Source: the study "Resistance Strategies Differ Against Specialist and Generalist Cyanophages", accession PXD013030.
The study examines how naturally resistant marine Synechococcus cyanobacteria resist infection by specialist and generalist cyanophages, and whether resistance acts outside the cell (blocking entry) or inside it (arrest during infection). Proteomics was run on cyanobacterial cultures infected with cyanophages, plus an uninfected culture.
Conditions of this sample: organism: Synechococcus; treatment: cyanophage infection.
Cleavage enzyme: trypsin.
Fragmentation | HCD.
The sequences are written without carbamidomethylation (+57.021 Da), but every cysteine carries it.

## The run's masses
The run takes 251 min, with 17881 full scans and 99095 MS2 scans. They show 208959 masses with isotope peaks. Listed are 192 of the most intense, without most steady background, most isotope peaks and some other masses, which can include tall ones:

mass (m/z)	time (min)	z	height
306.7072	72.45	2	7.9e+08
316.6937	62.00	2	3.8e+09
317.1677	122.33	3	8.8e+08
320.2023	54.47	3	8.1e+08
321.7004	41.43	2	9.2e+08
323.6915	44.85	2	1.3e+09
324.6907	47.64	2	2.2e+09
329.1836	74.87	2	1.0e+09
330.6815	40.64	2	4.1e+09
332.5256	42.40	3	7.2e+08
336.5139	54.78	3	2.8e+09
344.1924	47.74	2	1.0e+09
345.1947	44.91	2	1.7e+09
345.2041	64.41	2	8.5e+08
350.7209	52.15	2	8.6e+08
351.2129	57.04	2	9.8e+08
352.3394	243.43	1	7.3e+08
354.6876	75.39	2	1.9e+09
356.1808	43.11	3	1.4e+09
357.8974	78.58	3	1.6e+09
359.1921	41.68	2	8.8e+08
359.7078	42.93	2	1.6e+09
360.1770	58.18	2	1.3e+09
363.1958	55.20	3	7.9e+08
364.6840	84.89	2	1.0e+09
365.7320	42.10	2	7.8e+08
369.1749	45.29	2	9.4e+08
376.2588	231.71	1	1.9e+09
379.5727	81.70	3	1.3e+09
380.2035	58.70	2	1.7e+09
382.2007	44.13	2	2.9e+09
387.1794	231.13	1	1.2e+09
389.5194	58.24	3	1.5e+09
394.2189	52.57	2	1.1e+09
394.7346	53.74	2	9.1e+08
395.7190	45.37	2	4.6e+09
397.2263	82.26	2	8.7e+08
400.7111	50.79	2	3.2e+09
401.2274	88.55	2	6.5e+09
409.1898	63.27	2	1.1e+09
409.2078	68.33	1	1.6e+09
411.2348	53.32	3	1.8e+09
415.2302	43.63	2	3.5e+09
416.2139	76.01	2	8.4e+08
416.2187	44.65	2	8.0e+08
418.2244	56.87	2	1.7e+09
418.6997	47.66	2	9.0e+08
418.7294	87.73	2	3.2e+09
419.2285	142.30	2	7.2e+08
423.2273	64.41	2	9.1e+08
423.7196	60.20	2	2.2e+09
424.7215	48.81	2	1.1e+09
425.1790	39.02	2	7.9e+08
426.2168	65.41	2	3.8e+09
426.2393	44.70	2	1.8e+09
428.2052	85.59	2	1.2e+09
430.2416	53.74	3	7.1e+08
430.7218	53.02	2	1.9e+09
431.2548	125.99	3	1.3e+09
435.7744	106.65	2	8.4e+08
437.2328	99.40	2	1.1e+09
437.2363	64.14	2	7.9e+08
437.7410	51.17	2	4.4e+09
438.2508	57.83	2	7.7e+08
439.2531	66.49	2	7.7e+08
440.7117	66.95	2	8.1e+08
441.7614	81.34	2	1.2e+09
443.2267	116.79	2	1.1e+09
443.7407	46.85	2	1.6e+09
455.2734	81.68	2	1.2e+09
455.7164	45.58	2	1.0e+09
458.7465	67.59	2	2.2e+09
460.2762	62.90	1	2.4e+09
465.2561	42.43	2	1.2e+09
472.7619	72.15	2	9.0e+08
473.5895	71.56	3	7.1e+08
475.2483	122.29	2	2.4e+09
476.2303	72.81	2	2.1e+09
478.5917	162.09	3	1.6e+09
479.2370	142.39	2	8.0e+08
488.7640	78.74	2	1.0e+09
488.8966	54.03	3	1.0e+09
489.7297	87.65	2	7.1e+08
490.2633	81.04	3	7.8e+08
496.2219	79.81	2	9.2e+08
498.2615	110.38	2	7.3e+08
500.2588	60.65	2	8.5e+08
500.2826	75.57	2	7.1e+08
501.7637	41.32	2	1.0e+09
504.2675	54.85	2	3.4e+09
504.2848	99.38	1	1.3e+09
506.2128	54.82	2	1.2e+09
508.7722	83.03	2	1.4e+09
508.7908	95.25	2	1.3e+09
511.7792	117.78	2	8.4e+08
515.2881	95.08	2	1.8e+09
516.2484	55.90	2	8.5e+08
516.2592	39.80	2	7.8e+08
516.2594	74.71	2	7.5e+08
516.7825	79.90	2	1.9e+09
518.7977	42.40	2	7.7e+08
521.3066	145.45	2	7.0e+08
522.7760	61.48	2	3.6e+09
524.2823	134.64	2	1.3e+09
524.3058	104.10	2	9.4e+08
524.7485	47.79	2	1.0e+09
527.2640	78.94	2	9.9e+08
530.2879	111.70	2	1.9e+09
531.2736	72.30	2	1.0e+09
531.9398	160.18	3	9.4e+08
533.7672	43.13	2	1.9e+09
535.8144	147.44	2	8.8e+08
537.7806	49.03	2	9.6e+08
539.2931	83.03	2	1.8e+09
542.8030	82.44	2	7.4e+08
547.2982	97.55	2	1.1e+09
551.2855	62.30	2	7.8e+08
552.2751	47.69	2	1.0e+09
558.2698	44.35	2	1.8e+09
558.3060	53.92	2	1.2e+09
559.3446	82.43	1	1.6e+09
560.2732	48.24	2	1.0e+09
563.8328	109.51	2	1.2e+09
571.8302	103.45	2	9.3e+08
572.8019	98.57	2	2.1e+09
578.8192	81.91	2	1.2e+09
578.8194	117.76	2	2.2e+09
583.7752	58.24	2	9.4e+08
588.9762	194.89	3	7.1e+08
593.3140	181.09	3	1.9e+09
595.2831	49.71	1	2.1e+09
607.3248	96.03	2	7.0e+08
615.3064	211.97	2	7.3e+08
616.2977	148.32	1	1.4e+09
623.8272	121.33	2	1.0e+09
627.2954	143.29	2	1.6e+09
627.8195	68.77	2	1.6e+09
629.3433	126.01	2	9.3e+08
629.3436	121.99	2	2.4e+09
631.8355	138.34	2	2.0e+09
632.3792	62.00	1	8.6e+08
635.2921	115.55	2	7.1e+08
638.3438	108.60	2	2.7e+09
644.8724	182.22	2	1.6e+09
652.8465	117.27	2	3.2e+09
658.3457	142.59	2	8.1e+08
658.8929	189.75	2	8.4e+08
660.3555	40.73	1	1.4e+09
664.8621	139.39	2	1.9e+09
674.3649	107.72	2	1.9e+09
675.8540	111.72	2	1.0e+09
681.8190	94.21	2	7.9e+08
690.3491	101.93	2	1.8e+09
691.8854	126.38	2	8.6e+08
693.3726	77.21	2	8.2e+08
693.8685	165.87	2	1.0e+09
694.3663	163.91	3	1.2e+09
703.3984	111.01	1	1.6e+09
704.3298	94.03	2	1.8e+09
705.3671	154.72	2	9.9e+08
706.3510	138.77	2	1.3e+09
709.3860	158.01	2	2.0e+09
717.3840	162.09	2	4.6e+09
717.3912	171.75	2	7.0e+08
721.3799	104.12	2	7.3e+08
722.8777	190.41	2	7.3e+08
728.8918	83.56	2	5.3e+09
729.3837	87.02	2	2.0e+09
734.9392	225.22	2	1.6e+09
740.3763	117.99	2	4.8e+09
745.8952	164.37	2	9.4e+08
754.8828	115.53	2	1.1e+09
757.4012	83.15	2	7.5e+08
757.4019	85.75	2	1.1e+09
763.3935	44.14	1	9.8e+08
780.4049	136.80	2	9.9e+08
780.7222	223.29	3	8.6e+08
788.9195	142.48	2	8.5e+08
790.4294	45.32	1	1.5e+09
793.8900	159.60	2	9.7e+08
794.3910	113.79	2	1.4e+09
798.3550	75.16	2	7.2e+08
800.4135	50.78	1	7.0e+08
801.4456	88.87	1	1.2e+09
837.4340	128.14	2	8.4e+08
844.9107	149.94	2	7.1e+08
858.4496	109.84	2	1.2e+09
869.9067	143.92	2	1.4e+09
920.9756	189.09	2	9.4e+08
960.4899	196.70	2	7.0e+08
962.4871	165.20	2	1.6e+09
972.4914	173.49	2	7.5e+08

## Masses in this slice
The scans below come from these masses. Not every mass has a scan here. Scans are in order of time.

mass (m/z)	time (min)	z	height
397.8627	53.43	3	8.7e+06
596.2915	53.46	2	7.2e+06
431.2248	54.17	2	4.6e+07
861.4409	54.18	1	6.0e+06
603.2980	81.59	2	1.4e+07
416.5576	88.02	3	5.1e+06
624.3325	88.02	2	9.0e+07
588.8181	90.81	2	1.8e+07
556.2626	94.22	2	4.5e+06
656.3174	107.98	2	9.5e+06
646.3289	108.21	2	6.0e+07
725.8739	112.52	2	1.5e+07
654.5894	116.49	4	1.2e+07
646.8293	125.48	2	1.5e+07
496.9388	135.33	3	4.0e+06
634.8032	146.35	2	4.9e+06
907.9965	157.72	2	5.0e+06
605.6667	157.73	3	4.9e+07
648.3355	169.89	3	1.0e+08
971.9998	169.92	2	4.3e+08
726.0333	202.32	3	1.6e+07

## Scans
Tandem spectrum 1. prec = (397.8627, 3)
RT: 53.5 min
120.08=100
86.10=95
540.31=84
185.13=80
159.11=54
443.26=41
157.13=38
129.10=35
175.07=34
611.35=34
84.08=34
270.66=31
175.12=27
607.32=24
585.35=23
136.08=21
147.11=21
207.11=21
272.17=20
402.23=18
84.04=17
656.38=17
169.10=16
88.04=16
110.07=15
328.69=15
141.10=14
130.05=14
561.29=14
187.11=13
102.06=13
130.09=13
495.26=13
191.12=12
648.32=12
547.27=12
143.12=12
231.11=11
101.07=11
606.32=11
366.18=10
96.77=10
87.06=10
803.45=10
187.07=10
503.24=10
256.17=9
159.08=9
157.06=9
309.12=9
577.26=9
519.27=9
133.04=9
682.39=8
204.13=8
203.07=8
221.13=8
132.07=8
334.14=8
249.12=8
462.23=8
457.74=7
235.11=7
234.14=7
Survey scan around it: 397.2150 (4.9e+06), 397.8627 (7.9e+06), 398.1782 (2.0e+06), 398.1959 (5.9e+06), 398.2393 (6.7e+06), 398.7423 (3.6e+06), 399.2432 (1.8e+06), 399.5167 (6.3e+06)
Possible peptides:
  DSGEFAGQKPR (0.99)
Labelled peaks: y1 175.12 | y2 272.17 | y5 585.35 | y6 656.38 | y6^2 328.69 | y7 803.45 | y7^2 402.23 | y9^2 495.26 | b2 203.07 | y8-18^2 457.74 | a1 88.04 | a2 175.07 | int. GEF 334.14 | Imm-E-18 84.04 | Imm-K-17 84.08 | Imm-Q 101.07 | Imm-E 102.06 | Imm-F 120.08

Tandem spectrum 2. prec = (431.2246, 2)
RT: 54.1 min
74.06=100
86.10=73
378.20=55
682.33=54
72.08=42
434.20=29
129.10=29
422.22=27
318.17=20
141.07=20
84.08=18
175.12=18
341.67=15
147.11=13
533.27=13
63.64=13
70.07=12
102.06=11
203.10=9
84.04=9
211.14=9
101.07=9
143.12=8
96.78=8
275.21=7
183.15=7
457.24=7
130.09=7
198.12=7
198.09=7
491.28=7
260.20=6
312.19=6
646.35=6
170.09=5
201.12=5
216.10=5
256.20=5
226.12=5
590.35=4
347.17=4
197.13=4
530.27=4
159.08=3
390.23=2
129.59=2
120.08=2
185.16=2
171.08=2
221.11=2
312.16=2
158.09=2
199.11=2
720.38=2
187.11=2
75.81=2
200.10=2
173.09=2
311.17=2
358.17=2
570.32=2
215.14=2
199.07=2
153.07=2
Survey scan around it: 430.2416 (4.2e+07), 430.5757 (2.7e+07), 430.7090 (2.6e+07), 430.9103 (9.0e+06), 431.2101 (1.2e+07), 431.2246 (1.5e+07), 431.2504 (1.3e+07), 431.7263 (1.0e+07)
Possible peptides:
  QSLVSGDR (0.99)
Labelled peaks: y1 175.12 | y3 347.17 | y4 434.20 | y5 533.27 | y6 646.35 | b2 216.10 | y1-17 158.09 | b2-18 198.09 | b2-17 199.07 | b3-18 311.17 | b3-17 312.16 | a1 101.07 | p-18^2 422.22 | Imm-V 72.08 | Imm-Q-17 84.04 | Imm-L/I 86.10

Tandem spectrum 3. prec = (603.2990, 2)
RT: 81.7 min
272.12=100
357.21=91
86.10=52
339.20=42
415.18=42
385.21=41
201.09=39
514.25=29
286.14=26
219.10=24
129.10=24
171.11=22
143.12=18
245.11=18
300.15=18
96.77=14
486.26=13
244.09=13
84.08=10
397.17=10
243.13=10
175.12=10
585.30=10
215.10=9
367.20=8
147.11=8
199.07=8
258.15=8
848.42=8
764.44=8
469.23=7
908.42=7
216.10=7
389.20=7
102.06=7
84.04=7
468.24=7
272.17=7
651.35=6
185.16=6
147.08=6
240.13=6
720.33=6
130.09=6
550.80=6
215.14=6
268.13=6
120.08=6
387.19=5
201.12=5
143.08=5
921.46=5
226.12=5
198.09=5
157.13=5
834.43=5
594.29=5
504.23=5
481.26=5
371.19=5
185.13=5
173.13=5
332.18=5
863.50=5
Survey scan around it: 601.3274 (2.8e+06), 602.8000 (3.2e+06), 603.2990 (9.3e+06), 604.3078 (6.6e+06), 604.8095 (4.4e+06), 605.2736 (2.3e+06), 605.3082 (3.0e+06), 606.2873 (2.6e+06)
Possible peptides:
  NEIKDWASNK picked at isotope +1 (0.55)
Labelled peaks: y1 147.11 | y6 720.33 | y7 848.42 | y8^2 481.26 | b2 244.09 | y1-18 129.10 | y1-17 130.09 | b4-17 468.24 | a2 216.10 | p-17^2 594.29 | Imm-E-18 84.04 | Imm-K-17 84.08 | Imm-L/I 86.10 | Imm-E 102.06

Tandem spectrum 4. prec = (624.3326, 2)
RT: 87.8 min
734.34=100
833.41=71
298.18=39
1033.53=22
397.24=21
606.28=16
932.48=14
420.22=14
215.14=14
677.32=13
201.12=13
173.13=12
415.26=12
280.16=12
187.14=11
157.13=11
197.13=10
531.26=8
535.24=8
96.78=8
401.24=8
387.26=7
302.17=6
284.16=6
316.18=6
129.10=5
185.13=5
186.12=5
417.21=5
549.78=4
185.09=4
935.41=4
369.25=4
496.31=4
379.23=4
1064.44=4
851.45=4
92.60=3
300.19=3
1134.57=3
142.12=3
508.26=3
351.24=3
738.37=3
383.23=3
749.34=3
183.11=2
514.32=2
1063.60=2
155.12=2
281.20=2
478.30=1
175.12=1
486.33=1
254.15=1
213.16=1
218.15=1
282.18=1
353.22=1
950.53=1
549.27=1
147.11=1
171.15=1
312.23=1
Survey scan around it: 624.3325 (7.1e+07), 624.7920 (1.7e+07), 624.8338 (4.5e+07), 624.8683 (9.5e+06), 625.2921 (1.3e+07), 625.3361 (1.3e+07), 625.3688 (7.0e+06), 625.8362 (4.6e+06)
Possible peptides:
  ITTVVGAADSASR (0.99)
Labelled peaks: y1 175.12 | y4 420.22 | y5 535.24 | y6 606.28 | y7 677.32 | y8 734.34 | y9 833.41 | y9^2 417.21 | y10 932.48 | y11 1033.53 | y12 1134.57 | b2 215.14 | b3 316.18 | b4 415.26 | b5 514.32 | y11-18^2 508.26 | b2-18 197.13 | b3-18 298.18 | b4-18 397.24 | b5-18 496.31 | a2 187.14 | a4 387.26 | a5 486.33 | int. TV-28 173.13 | int. TV-18 183.11 | int. TV 201.12 | int. TVV-18 282.18 | int. TTV-18 284.16 | int. TVV 300.19 | int. TTV 302.17 | int. TTVV 401.24

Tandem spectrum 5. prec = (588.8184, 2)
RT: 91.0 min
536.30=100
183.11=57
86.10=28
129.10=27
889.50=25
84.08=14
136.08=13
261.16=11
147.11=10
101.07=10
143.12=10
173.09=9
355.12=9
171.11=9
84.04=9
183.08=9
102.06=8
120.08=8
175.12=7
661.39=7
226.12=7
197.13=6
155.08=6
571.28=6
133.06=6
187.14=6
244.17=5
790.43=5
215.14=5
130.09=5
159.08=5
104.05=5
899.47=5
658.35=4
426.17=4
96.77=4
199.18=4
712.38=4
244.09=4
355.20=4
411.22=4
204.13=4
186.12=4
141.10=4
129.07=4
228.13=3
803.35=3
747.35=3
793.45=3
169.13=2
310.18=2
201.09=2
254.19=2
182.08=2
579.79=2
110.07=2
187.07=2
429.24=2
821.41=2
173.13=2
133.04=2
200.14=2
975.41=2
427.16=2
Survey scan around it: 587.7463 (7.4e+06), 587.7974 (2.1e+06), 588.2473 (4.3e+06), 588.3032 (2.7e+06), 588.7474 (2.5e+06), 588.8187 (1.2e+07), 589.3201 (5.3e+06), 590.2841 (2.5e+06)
Possible peptides: not identified

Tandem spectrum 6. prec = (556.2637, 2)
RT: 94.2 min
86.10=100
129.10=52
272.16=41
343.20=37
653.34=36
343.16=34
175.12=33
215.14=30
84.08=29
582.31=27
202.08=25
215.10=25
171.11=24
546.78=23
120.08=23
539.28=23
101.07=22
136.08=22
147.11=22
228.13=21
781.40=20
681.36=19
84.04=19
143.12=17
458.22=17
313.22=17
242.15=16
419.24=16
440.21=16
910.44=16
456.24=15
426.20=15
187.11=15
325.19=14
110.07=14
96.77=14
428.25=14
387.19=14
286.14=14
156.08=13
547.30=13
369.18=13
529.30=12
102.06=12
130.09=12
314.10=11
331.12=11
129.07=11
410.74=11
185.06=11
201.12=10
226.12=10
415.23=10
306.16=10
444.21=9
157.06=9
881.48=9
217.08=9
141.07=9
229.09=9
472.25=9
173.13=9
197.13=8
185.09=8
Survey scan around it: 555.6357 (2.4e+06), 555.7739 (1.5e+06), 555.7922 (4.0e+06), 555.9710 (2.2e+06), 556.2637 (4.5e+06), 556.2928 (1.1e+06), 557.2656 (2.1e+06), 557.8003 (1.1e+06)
Possible peptides:
  SNEQAYLMR (0.99)
Labelled peaks: y1 175.12 | y2 306.16 | y3 419.24 | y4 582.31 | y5 653.34 | y6 781.40 | y7 910.44 | b2 202.08 | b3 331.12 | b2-17 185.06 | b3-17 314.10 | Imm-E-18 84.04 | Imm-L/I 86.10 | Imm-Q 101.07 | Imm-E 102.06 | Imm-Y 136.08

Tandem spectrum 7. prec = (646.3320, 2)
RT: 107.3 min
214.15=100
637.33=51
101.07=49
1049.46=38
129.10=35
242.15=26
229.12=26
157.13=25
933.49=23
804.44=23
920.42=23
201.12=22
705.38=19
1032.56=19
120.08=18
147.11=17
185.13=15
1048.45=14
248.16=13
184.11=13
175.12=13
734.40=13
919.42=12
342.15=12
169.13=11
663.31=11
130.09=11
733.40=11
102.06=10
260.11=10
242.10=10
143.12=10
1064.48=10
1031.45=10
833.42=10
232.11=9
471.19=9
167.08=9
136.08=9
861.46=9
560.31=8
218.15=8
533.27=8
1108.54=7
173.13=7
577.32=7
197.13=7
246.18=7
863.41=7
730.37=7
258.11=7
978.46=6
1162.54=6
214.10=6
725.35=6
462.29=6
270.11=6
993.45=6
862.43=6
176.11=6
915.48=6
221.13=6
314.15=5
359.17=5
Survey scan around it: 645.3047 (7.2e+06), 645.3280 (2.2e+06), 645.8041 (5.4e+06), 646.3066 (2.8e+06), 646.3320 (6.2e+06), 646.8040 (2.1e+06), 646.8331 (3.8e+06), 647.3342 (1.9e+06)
Possible peptides:
  QMVEVQDTITK (0.99)
Labelled peaks: y1 147.11 | y2 248.16 | y4 462.29 | y5 577.32 | y6 705.38 | y7 804.44 | y8 933.49 | y9 1032.56 | b2 260.11 | b3 359.17 | y1-18 129.10 | y1-17 130.09 | y8-18 915.48 | b2-18 242.10 | b3-17 342.15 | b4-17 471.19 | a1 101.07 | a2 232.11 | p-18^2 637.33 | Imm-E 102.06

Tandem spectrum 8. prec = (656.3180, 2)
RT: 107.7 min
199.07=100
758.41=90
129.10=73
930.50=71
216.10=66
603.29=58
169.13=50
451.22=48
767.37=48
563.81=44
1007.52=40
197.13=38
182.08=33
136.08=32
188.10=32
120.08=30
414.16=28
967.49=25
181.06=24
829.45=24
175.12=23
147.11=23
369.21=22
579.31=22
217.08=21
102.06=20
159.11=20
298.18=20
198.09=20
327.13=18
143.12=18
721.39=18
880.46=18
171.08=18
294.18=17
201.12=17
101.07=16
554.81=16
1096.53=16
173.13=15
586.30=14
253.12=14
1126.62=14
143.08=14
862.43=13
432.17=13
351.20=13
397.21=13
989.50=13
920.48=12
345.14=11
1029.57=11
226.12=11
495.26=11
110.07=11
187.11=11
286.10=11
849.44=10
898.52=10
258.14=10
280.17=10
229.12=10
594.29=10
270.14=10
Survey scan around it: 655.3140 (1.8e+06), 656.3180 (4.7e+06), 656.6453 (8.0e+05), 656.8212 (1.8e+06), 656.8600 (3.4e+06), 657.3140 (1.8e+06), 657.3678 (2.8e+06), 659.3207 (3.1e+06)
Possible peptides:
  NTESLGMKPTAY (0.99)
Labelled peaks: y1 182.08 | y2 253.12 | y4 451.22 | y5 579.31 | y7 767.37 | y8 880.46 | y9 967.49 | y10 1096.53 | b2 216.10 | b3 345.14 | b4 432.17 | b2-18 198.09 | b2-17 199.07 | b3-18 327.13 | b4-18 414.16 | a2 188.10 | int. SLG 258.14 | int. PTA 270.14 | Imm-E 102.06 | Imm-Y 136.08

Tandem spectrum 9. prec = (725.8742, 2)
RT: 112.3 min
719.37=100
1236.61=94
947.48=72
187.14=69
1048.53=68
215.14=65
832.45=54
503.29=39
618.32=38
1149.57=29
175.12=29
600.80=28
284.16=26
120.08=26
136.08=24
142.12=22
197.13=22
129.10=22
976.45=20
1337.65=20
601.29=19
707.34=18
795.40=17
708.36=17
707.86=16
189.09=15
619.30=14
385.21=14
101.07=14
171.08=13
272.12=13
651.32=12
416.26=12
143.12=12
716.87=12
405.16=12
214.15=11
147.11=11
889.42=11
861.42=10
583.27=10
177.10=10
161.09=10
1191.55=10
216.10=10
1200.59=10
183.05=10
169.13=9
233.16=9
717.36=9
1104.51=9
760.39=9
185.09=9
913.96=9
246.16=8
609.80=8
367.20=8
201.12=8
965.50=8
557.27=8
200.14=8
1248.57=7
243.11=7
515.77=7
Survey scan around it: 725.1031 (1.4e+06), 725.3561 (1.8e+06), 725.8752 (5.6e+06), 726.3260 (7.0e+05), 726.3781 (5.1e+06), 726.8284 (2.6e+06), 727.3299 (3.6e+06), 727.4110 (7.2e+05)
Possible peptides:
  ITSTTDLTDSGLAR (0.99)
Labelled peaks: y1 175.12 | y2 246.16 | y4 416.26 | y5 503.29 | y6 618.32 | y7 719.37 | y8 832.45 | y9 947.48 | y10 1048.53 | y11 1149.57 | y12 1236.61 | y13 1337.65 | b2 215.14 | y10-18^2 515.77 | y12-18^2 609.80 | b2-18 197.13 | b3-18 284.16 | b4-18 385.21 | a2 187.14 | p-18^2 716.87 | p-17^2 717.36 | int. TS-28 161.09 | int. TS-18 171.08 | int. TS 189.09 | int. STTD 405.16

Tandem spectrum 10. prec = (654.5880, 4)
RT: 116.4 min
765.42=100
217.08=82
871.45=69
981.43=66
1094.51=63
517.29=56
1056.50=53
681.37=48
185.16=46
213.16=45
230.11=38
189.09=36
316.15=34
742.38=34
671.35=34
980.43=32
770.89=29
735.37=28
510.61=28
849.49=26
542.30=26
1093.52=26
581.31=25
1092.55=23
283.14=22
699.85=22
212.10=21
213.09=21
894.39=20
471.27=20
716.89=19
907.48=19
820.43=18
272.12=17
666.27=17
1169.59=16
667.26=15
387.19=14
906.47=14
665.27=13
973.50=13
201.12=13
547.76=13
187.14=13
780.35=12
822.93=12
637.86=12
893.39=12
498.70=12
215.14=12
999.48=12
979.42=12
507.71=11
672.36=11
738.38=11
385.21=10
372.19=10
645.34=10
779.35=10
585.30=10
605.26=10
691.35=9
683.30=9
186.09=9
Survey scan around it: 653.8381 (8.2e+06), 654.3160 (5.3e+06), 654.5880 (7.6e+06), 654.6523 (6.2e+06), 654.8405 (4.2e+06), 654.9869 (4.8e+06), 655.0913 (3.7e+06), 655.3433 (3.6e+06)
Possible peptides:
  TSTLPNASTPDPASLQPSVRPGAHGR picked at isotope +1 (0.75)
  TSTLPN(+0.98)ASTPDPASLQPSVRPGAHGR (0.10)
Deamidation and a 13C precursor both add about 1 Da.
Labelled peaks, taking the likeliest candidate: y8 849.49 | y10^2 517.29 | y11^2 581.31 | y12^2 637.86 | y13^2 681.37 | y14^2 716.89 | y15^2 765.42 | y15^3 510.61 | y16^2 822.93 | b2 189.09 | b3-18 272.12 | b4-18 385.21 | int. PNA 283.14

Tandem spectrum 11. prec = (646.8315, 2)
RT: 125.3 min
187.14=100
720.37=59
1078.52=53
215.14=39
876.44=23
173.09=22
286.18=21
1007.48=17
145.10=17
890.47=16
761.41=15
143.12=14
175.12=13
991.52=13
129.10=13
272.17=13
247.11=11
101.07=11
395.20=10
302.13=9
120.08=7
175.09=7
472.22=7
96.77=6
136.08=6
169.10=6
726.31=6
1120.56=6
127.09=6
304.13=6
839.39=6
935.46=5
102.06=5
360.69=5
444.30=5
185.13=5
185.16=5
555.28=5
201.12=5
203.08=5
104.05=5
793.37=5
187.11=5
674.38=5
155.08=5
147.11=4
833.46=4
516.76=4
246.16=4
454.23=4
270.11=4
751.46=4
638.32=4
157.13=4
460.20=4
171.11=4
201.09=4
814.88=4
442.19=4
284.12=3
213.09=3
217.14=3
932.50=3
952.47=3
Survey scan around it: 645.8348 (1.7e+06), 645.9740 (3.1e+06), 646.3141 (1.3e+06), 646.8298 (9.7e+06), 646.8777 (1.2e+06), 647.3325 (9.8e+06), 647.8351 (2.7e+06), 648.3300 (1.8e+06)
Possible peptides:
  TAETGLPIDYGR (0.90)
Labelled peaks: y1 175.12 | y3 395.20 | y6 720.37 | y6^2 360.69 | y7 833.46 | y8 890.47 | y9 991.52 | y10 1120.56 | b2 173.09 | b3 302.13 | b5 460.20 | b2-18 155.08 | b3-18 284.12 | b5-18 442.19 | b6-18 555.28 | a2 145.10 | Imm-E 102.06 | Imm-Y 136.08

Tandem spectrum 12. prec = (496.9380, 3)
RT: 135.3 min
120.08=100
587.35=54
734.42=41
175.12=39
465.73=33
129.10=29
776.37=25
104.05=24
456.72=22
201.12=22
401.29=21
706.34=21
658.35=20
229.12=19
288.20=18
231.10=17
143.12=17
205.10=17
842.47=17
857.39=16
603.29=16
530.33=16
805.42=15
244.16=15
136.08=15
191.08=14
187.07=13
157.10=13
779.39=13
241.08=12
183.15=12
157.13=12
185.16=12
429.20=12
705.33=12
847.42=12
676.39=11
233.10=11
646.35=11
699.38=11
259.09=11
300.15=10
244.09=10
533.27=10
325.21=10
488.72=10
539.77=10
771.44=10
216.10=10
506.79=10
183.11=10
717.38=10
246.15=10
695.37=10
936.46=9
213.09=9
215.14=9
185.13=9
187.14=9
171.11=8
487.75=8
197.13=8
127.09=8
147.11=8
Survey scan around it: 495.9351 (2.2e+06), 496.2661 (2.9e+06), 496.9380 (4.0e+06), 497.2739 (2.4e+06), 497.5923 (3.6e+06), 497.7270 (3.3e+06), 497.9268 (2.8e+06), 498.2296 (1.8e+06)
Possible peptides:
  VGMVFQKPNPFPK (0.50)
Labelled peaks: y1 147.11 | y2 244.16 | y6 699.38 | y12^2 695.37 | b2 157.10 | y11-17^2 658.35 | a2 129.10 | Imm-M 104.05 | Imm-F 120.08

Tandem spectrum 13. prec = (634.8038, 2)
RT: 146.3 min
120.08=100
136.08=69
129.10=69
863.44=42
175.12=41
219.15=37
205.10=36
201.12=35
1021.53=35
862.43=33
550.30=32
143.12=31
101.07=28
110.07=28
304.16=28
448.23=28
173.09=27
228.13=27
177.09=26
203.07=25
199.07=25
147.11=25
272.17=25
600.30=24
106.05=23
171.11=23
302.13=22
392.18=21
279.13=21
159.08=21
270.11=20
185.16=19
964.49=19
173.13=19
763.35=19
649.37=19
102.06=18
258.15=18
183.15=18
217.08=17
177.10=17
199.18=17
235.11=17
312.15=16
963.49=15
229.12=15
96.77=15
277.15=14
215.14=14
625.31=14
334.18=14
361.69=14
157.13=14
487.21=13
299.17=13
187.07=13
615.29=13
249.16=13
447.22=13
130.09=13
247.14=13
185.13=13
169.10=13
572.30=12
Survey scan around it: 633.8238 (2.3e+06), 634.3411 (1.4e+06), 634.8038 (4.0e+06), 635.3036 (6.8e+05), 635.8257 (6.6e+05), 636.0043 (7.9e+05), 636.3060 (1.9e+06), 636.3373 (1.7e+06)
Possible peptides:
  SDVQGLYLDTAS (0.85)
Labelled peaks: y1 106.05 | y2 177.09 | b2 203.07 | b3 302.13 | b5 487.21 | b6 600.30 | b7 763.35 | y2-18 159.08 | a6 572.30 | Imm-Q 101.07 | Imm-Y 136.08

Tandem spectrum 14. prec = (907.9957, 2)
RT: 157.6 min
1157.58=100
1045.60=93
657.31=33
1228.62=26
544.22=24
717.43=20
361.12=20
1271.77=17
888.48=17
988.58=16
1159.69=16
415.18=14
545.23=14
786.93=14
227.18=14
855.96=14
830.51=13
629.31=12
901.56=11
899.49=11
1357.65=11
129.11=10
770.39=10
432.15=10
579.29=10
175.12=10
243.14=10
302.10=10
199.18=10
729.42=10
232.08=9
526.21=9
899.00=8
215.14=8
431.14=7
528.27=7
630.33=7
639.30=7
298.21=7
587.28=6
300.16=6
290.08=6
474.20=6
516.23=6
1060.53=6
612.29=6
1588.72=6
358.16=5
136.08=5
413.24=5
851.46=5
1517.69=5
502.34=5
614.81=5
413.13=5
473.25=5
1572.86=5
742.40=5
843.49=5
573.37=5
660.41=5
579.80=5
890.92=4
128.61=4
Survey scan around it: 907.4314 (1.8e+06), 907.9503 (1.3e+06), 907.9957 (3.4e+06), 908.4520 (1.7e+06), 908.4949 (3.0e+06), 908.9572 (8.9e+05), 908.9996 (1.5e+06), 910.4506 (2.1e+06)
Possible peptides:
  IEDGELIGSALGSAGGLKK (0.99)
Labelled peaks: y5 502.34 | y6 573.37 | y7 660.41 | y8 717.43 | y9 830.51 | y10 901.56 | y11 988.58 | y12 1045.60 | y14 1271.77 | y16^2 729.42 | y17 1572.86 | y17^2 786.93 | y18^2 851.46 | b2 243.14 | b3 358.16 | b4 415.18 | b5 544.22 | b6 657.31 | b7 770.39 | b5-18 526.21 | b6-18 639.30 | a2 215.14 | a5 516.23 | a6 629.31 | a7 742.40 | p-18^2 899.00 | p-17^2 899.49 | int. GEL 300.16 | int. EDG 302.10 | int. GELI 413.24 | int. EDGE 431.14

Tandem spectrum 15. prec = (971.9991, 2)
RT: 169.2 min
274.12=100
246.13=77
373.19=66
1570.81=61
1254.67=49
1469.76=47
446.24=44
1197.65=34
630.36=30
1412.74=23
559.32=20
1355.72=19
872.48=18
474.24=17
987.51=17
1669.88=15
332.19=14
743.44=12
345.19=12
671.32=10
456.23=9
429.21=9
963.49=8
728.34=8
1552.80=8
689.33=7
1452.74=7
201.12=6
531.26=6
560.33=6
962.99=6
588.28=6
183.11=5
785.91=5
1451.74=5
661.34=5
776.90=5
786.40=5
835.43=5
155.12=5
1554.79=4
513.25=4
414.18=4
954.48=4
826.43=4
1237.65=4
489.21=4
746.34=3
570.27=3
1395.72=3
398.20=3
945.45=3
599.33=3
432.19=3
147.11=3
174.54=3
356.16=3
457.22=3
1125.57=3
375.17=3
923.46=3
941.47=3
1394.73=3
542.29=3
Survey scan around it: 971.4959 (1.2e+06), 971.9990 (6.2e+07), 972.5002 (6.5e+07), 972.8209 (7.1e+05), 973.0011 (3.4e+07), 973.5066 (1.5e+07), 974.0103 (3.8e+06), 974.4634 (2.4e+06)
Possible peptides:
  CLVTGGTGPLDELAINGQK (0.99)
Labelled peaks: y1 147.11 | y3 332.19 | y4 446.24 | y5 559.32 | y6 630.36 | y7 743.44 | y8 872.48 | y9 987.51 | y11 1197.65 | y11^2 599.33 | y12 1254.67 | y13 1355.72 | y14 1412.74 | y15 1469.76 | y16 1570.81 | y16^2 785.91 | y17 1669.88 | y17^2 835.43 | b2 274.12 | b3 373.19 | b4 474.24 | b5 531.26 | b6 588.28 | b7 689.33 | y4-17 429.21 | y12-17 1237.65 | y14-18 1394.73 | y14-17 1395.72 | y15-18 1451.74 | y15-17 1452.74 | y16-18 1552.80 | y16-18^2 776.90 | y17-18^2 826.43 | b4-18 456.23 | b5-18 513.25 | b6-18 570.27 | b7-18 671.32 | b8-18 728.34 | a2 246.13 | a3 345.19 | a7 661.34 | p-18^2 962.99 | p-17^2 963.49 | int. VT-18 183.11 | int. VT 201.12

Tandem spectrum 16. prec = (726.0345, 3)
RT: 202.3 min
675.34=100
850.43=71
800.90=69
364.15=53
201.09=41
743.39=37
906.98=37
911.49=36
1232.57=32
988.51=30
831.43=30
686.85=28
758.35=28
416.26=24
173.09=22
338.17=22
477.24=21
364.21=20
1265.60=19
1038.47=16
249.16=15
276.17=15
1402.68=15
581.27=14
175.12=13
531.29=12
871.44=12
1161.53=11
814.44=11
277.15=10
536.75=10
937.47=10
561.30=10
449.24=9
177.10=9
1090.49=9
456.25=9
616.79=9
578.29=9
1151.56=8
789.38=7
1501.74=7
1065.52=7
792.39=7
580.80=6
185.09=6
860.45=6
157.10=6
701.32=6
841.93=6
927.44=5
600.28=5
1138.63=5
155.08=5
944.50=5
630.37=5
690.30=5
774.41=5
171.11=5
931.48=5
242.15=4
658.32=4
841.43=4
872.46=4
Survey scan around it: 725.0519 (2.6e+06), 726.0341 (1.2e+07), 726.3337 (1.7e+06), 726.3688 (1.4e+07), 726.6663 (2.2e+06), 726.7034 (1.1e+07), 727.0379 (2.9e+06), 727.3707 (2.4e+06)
Possible peptides:
  AEYLVDLPDINPSPVDLQR + a sodium ion in place of a proton (+21.982 Da) (site open) (0.90)
Labelled peaks: y1 175.12 | y3 416.26 | y4 531.29 | y6^2 364.21 | y7 814.44 | y8 911.49 | y8^2 456.25 | y10 1138.63 | y12^2 686.85 | y13^2 743.39 | y14^2 800.90 | y15^2 850.43 | y16^2 906.98 | y17^2 988.51 | b2 201.09 | b3 364.15 | b4 477.24 | b9 1038.47 | b10 1151.56 | b11 1265.60 | y10-17^2 561.30 | y14-17^2 792.39 | y15-18^2 841.43 | y15-17^2 841.93 | a2 173.09 | a4 449.24 | int. PS-28 157.10 | int. PS 185.09 | int. LQ 242.15 | int. YL-28 249.16 | int. YL 277.15

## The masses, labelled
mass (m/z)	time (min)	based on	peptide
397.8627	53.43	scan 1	DSGEFAGQKPR
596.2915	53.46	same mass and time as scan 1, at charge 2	DSGEFAGQKPR
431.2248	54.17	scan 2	QSLVSGDR
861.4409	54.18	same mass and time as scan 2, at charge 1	QSLVSGDR
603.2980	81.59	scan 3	NEIKDWASNK picked at isotope +1 (uncertain)
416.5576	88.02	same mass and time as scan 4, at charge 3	ITTVVGAADSASR
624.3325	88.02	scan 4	ITTVVGAADSASR
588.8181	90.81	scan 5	unknown
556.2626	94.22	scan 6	SNEQAYLMR
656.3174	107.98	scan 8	NTESLGMKPTAY
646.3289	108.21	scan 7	QMVEVQDTITK
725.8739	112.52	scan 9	ITSTTDLTDSGLAR
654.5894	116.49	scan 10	TSTLPNASTPDPASLQPSVRPGAHGR picked at isotope +1 (uncertain)
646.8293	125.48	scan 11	TAETGLPIDYGR
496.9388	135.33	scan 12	VGMVFQKPNPFPK (uncertain)
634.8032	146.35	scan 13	SDVQGLYLDTAS
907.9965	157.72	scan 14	IEDGELIGSALGSAGGLKK
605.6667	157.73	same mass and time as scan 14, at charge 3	IEDGELIGSALGSAGGLKK
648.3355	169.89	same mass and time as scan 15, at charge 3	CLVTGGTGPLDELAINGQK
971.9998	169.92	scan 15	CLVTGGTGPLDELAINGQK
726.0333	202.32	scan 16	AEYLVDLPDINPSPVDLQR with a sodium ion in place of a proton (+21.982 Da) (unlocalised)